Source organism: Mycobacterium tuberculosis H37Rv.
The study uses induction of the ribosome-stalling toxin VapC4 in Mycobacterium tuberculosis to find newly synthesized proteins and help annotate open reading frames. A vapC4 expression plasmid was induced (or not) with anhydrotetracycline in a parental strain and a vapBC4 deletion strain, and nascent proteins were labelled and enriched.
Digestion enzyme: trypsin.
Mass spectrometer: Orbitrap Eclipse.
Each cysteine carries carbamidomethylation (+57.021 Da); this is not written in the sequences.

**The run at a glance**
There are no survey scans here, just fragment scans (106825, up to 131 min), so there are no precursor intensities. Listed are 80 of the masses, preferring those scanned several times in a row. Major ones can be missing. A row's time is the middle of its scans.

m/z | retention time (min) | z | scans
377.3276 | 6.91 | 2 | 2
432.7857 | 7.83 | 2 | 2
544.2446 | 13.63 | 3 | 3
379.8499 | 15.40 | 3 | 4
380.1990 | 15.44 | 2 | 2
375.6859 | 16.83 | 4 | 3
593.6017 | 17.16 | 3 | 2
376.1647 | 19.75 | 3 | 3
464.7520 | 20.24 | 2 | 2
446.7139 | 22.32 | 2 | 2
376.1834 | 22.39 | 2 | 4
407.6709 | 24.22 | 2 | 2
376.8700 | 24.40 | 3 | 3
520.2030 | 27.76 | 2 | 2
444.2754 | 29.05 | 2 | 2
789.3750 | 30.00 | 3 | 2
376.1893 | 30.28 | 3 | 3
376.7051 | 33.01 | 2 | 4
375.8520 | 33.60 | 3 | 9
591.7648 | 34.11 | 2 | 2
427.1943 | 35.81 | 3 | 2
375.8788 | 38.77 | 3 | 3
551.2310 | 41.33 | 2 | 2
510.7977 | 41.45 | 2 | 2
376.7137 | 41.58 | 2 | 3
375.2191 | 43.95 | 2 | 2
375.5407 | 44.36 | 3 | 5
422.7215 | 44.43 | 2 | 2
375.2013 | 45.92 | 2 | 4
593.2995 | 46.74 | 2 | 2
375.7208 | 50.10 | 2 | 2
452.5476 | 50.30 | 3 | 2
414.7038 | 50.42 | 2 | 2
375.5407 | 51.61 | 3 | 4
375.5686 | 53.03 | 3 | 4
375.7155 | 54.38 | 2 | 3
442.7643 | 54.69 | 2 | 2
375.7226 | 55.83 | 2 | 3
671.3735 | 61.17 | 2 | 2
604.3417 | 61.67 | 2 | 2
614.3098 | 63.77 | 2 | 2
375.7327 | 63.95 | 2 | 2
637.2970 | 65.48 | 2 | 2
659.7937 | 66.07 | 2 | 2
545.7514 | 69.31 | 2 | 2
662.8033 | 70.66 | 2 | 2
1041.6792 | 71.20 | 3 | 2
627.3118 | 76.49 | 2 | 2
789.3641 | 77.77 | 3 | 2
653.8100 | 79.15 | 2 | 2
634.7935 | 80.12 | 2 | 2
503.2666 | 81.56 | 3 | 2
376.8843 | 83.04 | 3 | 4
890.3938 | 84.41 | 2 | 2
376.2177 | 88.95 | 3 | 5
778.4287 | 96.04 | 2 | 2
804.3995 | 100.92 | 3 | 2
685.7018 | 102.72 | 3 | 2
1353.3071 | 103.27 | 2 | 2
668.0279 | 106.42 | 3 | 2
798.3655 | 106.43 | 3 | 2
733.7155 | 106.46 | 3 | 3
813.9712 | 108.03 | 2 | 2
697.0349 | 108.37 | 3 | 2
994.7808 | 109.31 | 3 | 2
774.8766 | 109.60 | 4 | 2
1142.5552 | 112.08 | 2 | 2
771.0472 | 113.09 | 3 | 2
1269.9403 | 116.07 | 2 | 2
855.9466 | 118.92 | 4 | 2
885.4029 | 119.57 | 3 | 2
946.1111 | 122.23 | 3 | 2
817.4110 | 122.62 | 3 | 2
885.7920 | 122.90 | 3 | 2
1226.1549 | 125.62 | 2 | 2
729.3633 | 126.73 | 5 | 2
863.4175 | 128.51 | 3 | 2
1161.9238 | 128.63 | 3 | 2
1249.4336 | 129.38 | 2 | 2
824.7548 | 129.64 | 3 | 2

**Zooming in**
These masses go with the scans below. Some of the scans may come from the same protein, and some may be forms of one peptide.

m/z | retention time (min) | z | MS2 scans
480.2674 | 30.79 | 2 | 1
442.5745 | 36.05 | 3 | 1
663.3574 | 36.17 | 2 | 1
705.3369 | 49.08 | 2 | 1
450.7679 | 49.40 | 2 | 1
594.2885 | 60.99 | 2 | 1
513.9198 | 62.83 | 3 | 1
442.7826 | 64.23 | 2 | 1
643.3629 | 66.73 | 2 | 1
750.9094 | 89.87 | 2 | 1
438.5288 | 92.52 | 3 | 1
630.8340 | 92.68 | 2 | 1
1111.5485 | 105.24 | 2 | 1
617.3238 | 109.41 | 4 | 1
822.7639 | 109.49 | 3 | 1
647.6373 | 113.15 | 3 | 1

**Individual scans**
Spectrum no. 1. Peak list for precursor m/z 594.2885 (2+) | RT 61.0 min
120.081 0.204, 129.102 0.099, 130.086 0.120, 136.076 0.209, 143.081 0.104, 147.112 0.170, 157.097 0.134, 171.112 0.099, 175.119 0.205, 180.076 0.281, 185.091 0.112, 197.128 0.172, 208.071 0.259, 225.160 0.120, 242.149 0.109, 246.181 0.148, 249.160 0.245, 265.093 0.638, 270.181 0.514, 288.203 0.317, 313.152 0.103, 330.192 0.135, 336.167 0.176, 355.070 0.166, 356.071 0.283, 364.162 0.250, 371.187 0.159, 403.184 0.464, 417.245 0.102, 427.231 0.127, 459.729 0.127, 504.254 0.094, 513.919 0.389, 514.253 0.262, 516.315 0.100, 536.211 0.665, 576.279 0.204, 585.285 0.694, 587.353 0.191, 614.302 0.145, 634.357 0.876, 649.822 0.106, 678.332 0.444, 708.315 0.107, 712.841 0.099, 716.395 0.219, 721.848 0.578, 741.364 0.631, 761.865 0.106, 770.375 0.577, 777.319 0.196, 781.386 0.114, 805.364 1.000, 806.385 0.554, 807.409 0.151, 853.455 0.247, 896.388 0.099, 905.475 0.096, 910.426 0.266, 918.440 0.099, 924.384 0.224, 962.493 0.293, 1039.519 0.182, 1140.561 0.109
Assignments: no assignments
Putative peptide: unknown
A peptide near this m/z would explain some peaks: AAVPSGASTGEHEAVELR, 3+, precursor 594.30. Ions: 143.081 (b2), 175.119 (y1), 242.149 (b3), 288.203 (y2), 417.245 (y3), 516.315 (y4), 587.353 (y5), 716.395 (y6), 853.455 (y7), 1039.519 (y9), 1140.561 (y10)

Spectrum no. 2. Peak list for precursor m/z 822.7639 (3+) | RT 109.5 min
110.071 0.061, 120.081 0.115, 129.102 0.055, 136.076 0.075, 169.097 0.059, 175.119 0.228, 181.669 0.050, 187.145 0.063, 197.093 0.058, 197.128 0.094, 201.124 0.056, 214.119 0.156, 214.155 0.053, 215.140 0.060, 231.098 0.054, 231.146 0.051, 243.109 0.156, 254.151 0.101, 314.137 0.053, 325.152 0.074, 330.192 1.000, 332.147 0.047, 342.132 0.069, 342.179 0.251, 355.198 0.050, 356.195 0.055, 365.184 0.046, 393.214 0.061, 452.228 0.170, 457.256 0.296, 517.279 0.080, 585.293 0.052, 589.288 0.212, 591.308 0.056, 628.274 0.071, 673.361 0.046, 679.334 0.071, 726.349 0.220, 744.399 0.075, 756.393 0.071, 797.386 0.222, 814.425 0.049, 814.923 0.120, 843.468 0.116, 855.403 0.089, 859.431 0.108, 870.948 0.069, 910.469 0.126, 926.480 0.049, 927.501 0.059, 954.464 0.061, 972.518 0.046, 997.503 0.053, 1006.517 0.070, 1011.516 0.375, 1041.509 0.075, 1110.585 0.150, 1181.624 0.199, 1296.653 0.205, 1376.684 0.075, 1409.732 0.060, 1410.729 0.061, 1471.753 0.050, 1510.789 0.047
Assignments: 110.071 (imm H), 136.076 (imm Y), 175.119 (y1), 187.145 (int. TL-28), 197.093 (b2-17), 197.128 (int. TL-18), 201.124 (int. VT), 214.119 (b2), 215.140 (int. TL), 231.098 (int. TE), 243.109 (int. NQ), 314.137 (int. TET-18), 325.152 (b3-17), 332.147 (int. TET), 342.179 (b3), 356.195 (int. NQI), 452.228 (y4), 589.288 (y5), 726.349 (y6), 797.386 (y7), 870.948 (y16^2), 910.469 (y8), 1006.517 (y19^2), 1011.516 (y9), 1110.585 (y10), 1181.624 (y11), 1296.653 (y12), 1409.732 (y13), 1410.729 (y13 iso1), 1510.789 (y14)
Putative peptide: VNQIGTLTETLDAVTLAHHGGYR
Reliability: 99%
Alternative assignments: none in contention

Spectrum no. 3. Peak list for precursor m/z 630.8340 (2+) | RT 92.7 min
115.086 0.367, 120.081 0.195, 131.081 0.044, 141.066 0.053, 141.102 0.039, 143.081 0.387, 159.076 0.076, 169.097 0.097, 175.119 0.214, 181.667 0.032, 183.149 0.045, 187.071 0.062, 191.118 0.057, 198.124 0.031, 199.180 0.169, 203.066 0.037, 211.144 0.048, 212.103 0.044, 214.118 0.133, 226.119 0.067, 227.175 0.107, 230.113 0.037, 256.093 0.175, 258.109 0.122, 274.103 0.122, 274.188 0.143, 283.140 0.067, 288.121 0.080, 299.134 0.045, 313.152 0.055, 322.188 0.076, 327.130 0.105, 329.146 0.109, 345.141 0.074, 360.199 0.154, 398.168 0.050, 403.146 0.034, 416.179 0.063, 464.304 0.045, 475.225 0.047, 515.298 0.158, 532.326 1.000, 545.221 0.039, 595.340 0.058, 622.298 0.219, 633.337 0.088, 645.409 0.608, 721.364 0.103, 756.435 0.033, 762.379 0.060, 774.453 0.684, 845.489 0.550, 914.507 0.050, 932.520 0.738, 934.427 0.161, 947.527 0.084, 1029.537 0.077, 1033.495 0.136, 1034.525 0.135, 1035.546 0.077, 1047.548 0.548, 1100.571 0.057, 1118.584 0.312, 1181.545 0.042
Assignments: 115.086 (a2), 120.081 (imm F), 131.081 (int. SA-28), 141.066 (int. SA-18), 143.081 (b2), 159.076 (int. SA), 175.119 (y1), 183.149 (int. LP-28), 187.071 (int. AD), 203.066 (int. DS), 211.144 (int. LP), 214.118 (b3), 256.093 (int. ADS-18), 258.109 (int. AAD), 274.103 (int. ADS), 288.121 (int. SAE), 322.188 (y2), 329.146 (b4), 345.141 (int. AADS), 398.168 (b5-18), 403.146 (int. DSAE), 416.179 (b5), 515.298 (y4-17), 532.326 (y4), 645.409 (y5), 756.435 (y6-18), 774.453 (y6), 845.489 (y7), 914.507 (y8-18), 932.520 (y8), 1029.537 (y9-18), 1047.548 (y9), 1100.571 (y10-18), 1118.584 (y10)
Putative peptide: AAADSAELPLFR
Reliability: 99%
Alternative assignments: none in contention

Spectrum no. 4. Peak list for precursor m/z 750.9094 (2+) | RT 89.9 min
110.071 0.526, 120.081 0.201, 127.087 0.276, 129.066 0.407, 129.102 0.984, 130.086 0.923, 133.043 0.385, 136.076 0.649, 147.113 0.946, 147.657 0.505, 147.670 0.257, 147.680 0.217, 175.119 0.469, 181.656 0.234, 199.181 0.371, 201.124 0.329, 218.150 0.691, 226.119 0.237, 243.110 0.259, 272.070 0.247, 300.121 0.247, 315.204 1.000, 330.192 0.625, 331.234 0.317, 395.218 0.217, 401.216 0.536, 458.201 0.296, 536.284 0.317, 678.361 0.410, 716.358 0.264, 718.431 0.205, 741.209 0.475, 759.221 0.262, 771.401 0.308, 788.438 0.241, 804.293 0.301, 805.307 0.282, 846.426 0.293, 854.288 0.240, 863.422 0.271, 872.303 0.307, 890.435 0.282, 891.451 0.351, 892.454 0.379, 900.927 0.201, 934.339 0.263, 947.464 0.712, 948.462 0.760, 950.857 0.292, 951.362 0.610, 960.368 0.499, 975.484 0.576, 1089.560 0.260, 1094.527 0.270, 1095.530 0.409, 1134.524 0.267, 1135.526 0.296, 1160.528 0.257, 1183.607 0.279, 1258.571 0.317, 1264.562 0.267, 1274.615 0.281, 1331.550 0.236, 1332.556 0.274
Assignments: 175.119 (y1), 199.181 (a2), 846.426 (y8), 975.484 (y9)
Putative peptide: ILNALEDEGLVASR via the M+1 peak
Reliability: 50%
Alternative assignments: something else, probability 50%

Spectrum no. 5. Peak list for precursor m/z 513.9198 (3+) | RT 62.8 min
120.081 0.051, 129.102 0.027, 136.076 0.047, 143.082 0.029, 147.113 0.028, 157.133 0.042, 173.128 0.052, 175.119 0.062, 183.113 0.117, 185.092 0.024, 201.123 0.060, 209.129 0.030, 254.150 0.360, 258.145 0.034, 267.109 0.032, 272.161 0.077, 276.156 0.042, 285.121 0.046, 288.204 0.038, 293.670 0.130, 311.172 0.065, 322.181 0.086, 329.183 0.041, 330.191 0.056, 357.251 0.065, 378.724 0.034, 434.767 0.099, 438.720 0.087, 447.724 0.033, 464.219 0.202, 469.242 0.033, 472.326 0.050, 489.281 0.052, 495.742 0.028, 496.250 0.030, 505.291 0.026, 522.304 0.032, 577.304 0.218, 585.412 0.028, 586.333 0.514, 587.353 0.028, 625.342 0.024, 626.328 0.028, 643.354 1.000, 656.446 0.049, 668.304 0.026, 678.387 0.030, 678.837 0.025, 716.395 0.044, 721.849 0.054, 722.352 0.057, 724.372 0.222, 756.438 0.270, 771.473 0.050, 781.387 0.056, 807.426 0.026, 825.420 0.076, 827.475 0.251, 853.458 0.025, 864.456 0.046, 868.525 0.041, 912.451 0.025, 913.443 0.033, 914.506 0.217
Assignments: 175.119 (y1), 185.092 (b2), 209.129 (y3^2), 288.204 (y2), 587.353 (y5), 716.395 (y6), 721.849 (y14^2), 722.352 (y14^2 iso1), 853.458 (y7)
Putative peptide: PSGASTGEHEAVELR
Reliability: 75%
Alternative assignments: something else, probability 25%

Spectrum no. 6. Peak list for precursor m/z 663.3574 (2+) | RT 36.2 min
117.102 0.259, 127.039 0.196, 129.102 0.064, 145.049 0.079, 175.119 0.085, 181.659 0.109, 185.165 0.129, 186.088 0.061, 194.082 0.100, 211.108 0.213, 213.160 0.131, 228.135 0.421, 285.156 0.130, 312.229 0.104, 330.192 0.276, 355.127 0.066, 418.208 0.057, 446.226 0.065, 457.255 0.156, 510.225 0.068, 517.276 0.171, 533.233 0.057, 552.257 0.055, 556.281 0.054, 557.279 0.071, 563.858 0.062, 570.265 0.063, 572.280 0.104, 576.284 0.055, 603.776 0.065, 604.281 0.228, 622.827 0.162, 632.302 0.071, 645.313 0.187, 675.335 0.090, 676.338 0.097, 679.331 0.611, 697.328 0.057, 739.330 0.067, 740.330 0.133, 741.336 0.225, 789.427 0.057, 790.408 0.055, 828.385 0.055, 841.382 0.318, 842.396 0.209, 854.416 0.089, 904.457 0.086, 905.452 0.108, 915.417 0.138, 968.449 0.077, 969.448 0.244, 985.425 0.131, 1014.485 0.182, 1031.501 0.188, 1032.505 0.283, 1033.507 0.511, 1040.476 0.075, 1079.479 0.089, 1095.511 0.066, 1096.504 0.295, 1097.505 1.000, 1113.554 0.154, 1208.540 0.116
Assignments: 129.102 (y1-18), 185.165 (a2), 213.160 (b2), 312.229 (b3), 446.226 (y4), 557.279 (y11^2), 828.385 (y8), 915.417 (y9), 1014.485 (y10), 1113.554 (y11)
Putative peptide: IVVVSSGTHDPSK
Reliability: 90%
Alternative assignments: none in contention

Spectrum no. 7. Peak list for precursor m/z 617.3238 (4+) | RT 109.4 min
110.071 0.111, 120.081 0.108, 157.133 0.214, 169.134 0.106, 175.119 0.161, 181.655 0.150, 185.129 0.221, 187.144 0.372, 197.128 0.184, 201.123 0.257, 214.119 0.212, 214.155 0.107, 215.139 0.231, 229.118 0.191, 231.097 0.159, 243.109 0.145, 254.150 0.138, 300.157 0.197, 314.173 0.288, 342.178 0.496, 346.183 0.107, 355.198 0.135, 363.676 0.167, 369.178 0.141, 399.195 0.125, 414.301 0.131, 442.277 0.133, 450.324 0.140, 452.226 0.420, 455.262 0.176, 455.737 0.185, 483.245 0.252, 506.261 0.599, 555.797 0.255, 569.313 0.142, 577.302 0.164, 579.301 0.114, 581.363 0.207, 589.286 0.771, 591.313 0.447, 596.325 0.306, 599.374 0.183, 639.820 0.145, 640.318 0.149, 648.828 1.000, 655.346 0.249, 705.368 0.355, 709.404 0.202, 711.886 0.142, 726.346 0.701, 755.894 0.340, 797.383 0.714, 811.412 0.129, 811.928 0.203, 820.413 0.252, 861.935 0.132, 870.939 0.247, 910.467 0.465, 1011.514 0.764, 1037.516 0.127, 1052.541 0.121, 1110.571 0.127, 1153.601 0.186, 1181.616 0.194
The same neutral mass as scan 2, at another charge and at about the same time. Recurring here: that scan's y4, y5, y6, y7, y8, y9, y11 and y16^2.
Assignments: 110.071 (imm H), 175.119 (y1), 187.144 (int. TL-28), 197.128 (int. TL-18), 201.123 (int. VT), 214.119 (b2), 215.139 (int. TL), 229.118 (int. LD), 231.097 (int. TE), 243.109 (int. NQ), 300.157 (int. LDA), 342.178 (b3), 363.676 (y6^2), 399.195 (y7^2), 452.226 (y4), 455.262 (b4), 455.737 (y8^2), 506.261 (y9^2), 555.797 (y10^2), 589.286 (y5), 591.313 (y11^2), 639.820 (y12-18^2), 640.318 (y12-17^2), 648.828 (y12^2), 705.368 (y13^2), 726.346 (y6), 755.894 (y14^2), 797.383 (y7), 811.412 (y15-18^2), 820.413 (y15^2), 861.935 (y16-18^2), 870.939 (y16^2), 910.467 (y8), 1011.514 (y9), 1181.616 (y11)
Putative peptide: VNQIGTLTETLDAVTLAHHGGYR
Reliability: 99%
Alternative assignments: none in contention
Probable co-eluting peptide: LAEILGVTDDLLIHGNR, 3+, precursor 617.01. Ions: 185.129 (b2), 314.173 (b3), 346.183 (y3), 483.245 (y4), 596.325 (y5), 1153.601 (y10)

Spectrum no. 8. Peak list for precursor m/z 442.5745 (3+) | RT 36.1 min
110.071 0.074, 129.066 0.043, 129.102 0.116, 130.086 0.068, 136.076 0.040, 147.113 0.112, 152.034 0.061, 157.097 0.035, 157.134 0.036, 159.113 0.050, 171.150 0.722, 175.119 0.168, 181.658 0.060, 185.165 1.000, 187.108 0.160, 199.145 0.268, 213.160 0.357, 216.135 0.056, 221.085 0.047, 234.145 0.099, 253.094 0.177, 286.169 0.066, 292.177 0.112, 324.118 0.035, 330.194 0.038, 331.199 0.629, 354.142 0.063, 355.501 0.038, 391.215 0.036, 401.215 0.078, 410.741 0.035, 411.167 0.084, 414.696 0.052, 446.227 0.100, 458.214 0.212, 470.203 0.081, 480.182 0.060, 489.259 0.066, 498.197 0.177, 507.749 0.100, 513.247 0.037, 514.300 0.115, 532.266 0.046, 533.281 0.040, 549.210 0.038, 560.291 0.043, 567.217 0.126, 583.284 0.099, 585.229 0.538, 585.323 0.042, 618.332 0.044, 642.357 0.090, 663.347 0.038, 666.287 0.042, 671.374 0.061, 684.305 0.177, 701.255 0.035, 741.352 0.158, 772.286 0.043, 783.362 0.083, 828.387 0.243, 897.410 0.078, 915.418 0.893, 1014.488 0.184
The same neutral mass as scan 6, at another charge and at about the same time. The peaks in common include that scan's b2, y4, y8, y9 and y10.
Assignments: 110.071 (imm H), 129.102 (y1-18), 130.086 (y1-17), 147.113 (y1), 157.097 (y3-18^2), 159.113 (int. VS-28), 171.150 (int. VV-28), 185.165 (a2), 187.108 (int. VS), 199.145 (int. VV), 213.160 (b2), 216.135 (y2-18), 234.145 (y2), 253.094 (int. HD), 331.199 (y3), 354.142 (int. THD), 411.167 (int. GTHD), 414.696 (y8^2), 446.227 (y4), 458.214 (y9^2), 489.259 (b10-18^2), 507.749 (y10^2), 583.284 (y5), 741.352 (y7), 828.387 (y8), 897.410 (y9-18), 915.418 (y9), 1014.488 (y10)
Putative peptide: IVVVSSGTHDPSK
Reliability: 99%
Alternative assignments: none in contention

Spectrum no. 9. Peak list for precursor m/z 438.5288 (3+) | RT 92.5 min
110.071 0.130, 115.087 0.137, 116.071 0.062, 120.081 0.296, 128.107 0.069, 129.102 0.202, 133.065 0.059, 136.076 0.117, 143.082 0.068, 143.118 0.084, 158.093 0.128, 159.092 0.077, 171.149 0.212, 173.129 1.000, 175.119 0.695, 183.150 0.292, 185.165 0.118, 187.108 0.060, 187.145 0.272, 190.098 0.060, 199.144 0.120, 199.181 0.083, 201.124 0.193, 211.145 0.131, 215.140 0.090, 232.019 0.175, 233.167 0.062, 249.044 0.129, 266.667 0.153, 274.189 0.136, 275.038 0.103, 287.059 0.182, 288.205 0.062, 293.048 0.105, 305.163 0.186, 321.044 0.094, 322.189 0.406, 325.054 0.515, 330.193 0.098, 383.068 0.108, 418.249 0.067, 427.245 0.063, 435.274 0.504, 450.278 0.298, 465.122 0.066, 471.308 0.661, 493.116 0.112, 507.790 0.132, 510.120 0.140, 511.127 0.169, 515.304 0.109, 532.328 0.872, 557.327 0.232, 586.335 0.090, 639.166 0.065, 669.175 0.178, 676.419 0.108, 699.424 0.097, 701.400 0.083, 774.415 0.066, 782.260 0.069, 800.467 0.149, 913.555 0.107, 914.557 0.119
Against scan 3, this peptide measures about 52.91 Da heavier. The peaks in common include scan 3's b2, y1, y2 and y4.
Assignments: 115.087 (a2), 120.081 (imm F), 143.082 (b2), 158.093 (y1-17), 175.119 (y1), 266.667 (y4^2), 305.163 (y2-17), 322.189 (y2), 418.249 (y3-17), 435.274 (y3), 515.304 (y4-17), 532.328 (y4), 669.175 (b7), 782.260 (b8)
Putative peptide: AAADSAELPLFR with an iron(III) ion in place of three protons (+52.911 Da) (unlocalised)
Reliability: 90%
Alternative assignments: none in contention

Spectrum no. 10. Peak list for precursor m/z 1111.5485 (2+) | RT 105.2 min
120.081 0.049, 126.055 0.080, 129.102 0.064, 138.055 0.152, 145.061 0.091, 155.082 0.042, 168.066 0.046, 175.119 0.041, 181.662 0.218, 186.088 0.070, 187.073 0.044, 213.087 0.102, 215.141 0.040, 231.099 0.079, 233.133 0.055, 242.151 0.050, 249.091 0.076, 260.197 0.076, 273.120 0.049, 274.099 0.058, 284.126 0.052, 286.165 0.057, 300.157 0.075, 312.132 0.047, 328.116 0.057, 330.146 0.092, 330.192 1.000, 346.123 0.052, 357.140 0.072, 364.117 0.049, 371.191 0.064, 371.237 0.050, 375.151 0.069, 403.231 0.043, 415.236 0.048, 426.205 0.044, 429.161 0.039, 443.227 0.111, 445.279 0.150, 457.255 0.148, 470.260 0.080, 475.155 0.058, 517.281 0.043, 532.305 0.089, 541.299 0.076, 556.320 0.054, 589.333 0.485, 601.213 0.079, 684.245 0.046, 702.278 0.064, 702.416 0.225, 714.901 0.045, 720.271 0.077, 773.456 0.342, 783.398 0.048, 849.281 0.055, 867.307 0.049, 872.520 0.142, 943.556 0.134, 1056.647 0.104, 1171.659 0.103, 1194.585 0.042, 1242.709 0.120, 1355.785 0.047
Assignments: 129.102 (y1-18), 145.061 (b2), 186.088 (int. GQ), 187.073 (int. GE), 213.087 (int. ET-18), 231.099 (int. ET), 242.151 (int. QI), 249.091 (int. TM(+15.99)), 260.197 (y2), 273.120 (int. SGQ), 274.099 (b3), 300.157 (int. IAD), 328.116 (int. TED-18), 346.123 (int. TED), 357.140 (b4-18), 364.117 (int. DTM(+15.99)), 371.191 (int. ADLA), 375.151 (b4), 445.279 (y4), 532.305 (y5), 589.333 (y6), 601.213 (b6-18), 702.416 (y7), 720.271 (b7), 773.456 (y8), 867.307 (b8), 872.520 (y9), 943.556 (y10), 1056.647 (y11), 1171.659 (y12), 1242.709 (y13), 1355.785 (y14)
Putative peptide: SGETEDTM(+15.99)IADLAVAIGSGQIK
Reliability: 99%
Alternative assignments: none in contention

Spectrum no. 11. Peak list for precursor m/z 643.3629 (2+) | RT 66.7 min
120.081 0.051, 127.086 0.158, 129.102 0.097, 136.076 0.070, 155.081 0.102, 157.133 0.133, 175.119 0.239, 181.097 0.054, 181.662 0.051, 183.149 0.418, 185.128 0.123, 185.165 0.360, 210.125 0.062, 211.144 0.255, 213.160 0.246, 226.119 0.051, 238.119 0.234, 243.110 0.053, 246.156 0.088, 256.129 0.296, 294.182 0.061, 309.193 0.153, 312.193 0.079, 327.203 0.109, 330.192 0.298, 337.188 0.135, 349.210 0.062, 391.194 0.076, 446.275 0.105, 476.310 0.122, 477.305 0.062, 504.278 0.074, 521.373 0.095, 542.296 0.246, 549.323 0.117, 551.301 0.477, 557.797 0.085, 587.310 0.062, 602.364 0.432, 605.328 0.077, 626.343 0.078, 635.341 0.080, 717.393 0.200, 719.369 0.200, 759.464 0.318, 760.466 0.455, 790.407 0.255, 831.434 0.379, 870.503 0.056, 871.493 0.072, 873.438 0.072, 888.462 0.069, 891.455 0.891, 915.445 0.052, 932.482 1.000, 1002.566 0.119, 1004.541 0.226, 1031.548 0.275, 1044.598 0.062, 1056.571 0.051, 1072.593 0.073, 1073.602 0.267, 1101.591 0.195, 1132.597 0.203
Assignments: 157.133 (a2), 175.119 (y1), 185.128 (b2), 294.182 (int. PLT-18), 312.193 (int. PLT), 391.194 (y3), 504.278 (y4), 542.296 (y10-18^2), 551.301 (y10^2), 587.310 (y5-18), 605.328 (y5), 719.369 (y6), 790.407 (y7), 873.438 (y8-18), 891.455 (y8), 1004.541 (y9), 1101.591 (y10)
Putative peptide: LAPLTANTITDR
Reliability: 99%
Alternative assignments: none in contention

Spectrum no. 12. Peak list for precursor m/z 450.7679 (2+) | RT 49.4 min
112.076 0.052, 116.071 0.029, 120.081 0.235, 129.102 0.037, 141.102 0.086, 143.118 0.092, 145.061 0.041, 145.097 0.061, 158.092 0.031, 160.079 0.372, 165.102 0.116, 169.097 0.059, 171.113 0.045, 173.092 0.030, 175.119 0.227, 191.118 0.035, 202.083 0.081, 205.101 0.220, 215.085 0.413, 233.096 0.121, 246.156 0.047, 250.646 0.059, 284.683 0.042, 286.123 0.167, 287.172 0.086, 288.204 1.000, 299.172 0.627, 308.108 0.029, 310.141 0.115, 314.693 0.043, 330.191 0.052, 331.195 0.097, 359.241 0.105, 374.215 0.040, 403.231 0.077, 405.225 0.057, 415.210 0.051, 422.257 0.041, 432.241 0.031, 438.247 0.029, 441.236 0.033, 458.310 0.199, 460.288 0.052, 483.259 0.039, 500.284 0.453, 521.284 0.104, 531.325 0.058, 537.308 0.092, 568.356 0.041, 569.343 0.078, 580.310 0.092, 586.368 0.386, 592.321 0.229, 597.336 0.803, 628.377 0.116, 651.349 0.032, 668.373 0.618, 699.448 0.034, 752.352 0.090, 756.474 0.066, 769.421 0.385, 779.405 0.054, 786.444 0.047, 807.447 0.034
Assignments: 145.061 (b2), 158.092 (y1-17), 175.119 (y1), 202.083 (b3), 246.156 (y2), 359.241 (y3), 458.310 (y4), 569.343 (y5-17), 586.368 (y5), 699.448 (y6), 756.474 (y7)
Putative peptide: SGGIQVIAR
Reliability: 90%
Alternative assignments: none in contention
Probable co-eluting peptide: MTAPPDLR, 2+, precursor 450.73. Ions: 233.096 (b2), 288.204 (y2), 403.231 (y3), 500.284 (y4), 597.336 (y5), 668.373 (y6), 769.421 (y7)

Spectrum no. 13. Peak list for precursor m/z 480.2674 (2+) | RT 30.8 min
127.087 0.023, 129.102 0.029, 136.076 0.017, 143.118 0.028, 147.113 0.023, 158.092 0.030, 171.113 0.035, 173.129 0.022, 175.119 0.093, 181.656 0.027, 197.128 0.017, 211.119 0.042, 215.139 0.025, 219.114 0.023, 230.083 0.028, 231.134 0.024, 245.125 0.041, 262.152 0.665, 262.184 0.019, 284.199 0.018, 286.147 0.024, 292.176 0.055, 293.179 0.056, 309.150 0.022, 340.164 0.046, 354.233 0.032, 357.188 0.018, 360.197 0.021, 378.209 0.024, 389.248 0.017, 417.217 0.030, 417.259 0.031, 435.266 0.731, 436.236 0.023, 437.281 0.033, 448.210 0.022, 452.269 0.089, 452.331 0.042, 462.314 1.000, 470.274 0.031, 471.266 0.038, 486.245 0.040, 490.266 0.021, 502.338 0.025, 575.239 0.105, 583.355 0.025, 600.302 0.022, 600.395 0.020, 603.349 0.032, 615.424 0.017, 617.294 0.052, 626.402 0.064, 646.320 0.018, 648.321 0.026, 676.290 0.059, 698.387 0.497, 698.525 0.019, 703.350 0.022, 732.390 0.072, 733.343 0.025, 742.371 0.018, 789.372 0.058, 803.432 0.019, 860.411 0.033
Assignments: 158.092 (y1-17), 175.119 (y1), 211.119 (b2-17), 245.125 (y2-17), 262.152 (y2), 340.164 (b3-17), 357.188 (b3), 436.236 (y7-17^2), 452.269 (b4-18), 470.274 (b4), 471.266 (precursor-18^2), 490.266 (y4), 583.355 (b5), 603.349 (y5), 698.387 (b6), 732.390 (y6)
Putative peptide: AREILDSR
Reliability: 99%
Alternative assignments: none in contention

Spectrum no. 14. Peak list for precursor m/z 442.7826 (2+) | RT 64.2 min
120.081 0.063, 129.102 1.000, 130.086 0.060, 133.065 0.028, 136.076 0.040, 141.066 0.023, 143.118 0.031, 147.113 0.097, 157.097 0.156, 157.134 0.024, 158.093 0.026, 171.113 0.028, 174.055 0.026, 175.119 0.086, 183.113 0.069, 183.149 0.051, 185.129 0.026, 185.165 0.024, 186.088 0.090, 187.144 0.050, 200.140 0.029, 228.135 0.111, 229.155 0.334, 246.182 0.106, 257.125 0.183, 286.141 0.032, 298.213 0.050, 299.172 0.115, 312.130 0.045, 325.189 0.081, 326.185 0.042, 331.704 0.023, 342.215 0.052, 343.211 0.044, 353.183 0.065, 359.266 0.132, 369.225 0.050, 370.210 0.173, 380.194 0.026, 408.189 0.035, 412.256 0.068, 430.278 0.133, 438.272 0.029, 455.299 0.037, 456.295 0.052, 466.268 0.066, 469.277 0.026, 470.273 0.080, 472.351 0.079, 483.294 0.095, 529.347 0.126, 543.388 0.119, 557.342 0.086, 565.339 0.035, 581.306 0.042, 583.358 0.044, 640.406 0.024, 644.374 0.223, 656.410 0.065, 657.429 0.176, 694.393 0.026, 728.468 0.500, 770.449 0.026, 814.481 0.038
Assignments: 129.102 (a2), 130.086 (y1-17), 143.118 (int. VA-28), 147.113 (y1), 157.097 (b2), 157.134 (int. AL-28), 158.093 (int. AN-28), 171.113 (int. VA), 185.129 (int. AL), 186.088 (int. AN), 200.140 (a3), 228.135 (b3), 229.155 (y2-17), 246.182 (y2), 257.125 (int. ANA), 298.213 (int. ALL), 299.172 (int. NAL), 359.266 (y3), 370.210 (int. ANAL), 412.256 (int. NALL), 472.351 (y4), 543.388 (y5), 640.406 (y6-17), 657.429 (y6), 728.468 (y7)
Putative peptide: GVANALLVK
Reliability: 99%
Alternative assignments: none in contention
Probable co-eluting peptide: LNVTLPAR, 2+, precursor 442.27. Ions: 175.119 (y1), 343.211 (y3), 456.295 (y4), 557.342 (y5), 656.410 (y6), 770.449 (y7)

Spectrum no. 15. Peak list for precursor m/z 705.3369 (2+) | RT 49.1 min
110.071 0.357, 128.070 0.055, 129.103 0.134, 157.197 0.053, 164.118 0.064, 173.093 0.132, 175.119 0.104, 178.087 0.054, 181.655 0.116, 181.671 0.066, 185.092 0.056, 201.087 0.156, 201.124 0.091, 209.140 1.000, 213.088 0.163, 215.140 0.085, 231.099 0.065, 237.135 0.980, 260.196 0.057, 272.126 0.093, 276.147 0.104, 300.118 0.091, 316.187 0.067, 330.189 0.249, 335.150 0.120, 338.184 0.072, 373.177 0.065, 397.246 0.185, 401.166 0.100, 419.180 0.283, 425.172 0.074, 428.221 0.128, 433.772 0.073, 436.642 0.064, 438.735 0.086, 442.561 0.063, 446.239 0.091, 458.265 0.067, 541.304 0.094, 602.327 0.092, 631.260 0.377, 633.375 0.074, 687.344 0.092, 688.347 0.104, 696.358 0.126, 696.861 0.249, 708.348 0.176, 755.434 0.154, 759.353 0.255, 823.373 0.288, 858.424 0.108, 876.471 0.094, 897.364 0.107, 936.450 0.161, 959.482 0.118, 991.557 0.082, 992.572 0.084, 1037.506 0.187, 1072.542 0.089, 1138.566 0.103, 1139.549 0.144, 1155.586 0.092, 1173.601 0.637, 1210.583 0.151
Assignments: 173.093 (a2), 175.119 (y1), 201.087 (b2), 272.126 (b3), 373.177 (b4), 708.348 (y6), 823.373 (y7), 936.450 (y8), 1037.506 (y9), 1138.566 (y10)
Putative peptide: AEATTLDSNQGFR
Reliability: 90%
Alternative assignments: none in contention
Probable co-eluting peptide: HVTLTVKPDPDST, 2+, precursor 705.37. Ions: 237.135 (b2), 338.184 (b3), 419.180 (y4), 631.260 (y6), 759.353 (y7), 858.424 (y8), 991.557 (b9), 1173.601 (y11)

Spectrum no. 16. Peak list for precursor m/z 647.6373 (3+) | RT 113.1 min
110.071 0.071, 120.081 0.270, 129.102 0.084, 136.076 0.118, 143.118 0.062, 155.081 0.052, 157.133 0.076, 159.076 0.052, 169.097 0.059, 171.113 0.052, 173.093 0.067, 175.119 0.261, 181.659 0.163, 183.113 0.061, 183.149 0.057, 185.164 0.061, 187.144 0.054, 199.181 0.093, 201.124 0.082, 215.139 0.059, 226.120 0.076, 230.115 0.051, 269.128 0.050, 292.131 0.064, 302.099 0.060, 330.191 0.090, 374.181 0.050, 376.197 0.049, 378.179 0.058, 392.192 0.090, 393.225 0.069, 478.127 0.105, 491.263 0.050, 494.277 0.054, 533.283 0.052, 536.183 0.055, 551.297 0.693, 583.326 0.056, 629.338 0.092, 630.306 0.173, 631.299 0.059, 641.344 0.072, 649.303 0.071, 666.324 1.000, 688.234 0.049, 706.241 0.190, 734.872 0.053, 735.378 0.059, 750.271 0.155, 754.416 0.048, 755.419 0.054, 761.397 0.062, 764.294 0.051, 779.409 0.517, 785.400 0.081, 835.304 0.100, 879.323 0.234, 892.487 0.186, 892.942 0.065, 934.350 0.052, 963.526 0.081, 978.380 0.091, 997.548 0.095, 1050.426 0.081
Assignments: 120.081 (imm F), 143.118 (int. VA-28), 159.076 (int. GT), 171.113 (int. VA), 175.119 (y1), 183.113 (int. TV-18), 201.124 (int. TV), 269.128 (b3), 376.197 (y3-17), 393.225 (y3), 494.277 (y4), 533.283 (y5-18), 551.297 (y5), 649.303 (y6-17), 666.324 (y6), 750.271 (b7), 761.397 (y7-18), 779.409 (y7), 879.323 (b8), 892.487 (y8), 963.526 (y9), 978.380 (b9)
Putative peptide: GNPTVEVEVALIDGTFAR + an iron(III) ion in place of three protons (+52.911 Da) (site open)
Reliability: 90%
Alternative assignments: none in contention

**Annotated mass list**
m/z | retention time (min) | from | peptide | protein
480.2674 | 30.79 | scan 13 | AREILDSR | eno
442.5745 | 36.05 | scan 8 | IVVVSSGTHDPSK | Probable dehydrogenase/reductase (O07230)
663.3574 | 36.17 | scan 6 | IVVVSSGTHDPSK | Probable dehydrogenase/reductase (O07230)
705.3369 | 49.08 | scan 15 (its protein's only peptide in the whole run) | AEATTLDSNQGFR | Rv2667 (rests on one peptide)
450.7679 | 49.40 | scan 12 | SGGIQVIAR | Rv1719
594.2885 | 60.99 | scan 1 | unknown | -
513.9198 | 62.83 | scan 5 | PSGASTGEHEAVELR (uncertain) | eno, if the peptide is right
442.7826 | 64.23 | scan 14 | GVANALLVK | eno
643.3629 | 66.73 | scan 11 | LAPLTANTITDR | Rv1719
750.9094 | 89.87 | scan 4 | ILNALEDEGLVASR via the M+1 peak (uncertain) | Rv1719, if the peptide is right
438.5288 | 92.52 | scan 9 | AAADSAELPLFR, carrying an iron(III) ion in place of three protons (+52.911 Da) at an undetermined site | eno
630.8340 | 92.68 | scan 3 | AAADSAELPLFR | eno
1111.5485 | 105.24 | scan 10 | SGETEDTM(+15.99)IADLAVAIGSGQIK | eno
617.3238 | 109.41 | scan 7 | VNQIGTLTETLDAVTLAHHGGYR | eno
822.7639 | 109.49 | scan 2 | VNQIGTLTETLDAVTLAHHGGYR | eno
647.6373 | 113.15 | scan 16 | GNPTVEVEVALIDGTFAR and an iron(III) ion in place of three protons (+52.911 Da), position not fixed by the fragments | eno

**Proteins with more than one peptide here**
- Scans 2, 3, 7, 9, 10, 13, 14 and 16: 6 peptides of Enolase (eno, P9WNL1). These scans cover residues 9-34, 120-131, 327-358 and 365-386 of its 429 residues. Scan 5 may belong here too.
- Scans 11 and 12: 2 peptides of HTH-type transcriptional regulator Rv1719 (Rv1719, P71977). These scans cover residues 10-18 and 167-178 of its 259 residues. Scan 4 may belong here too.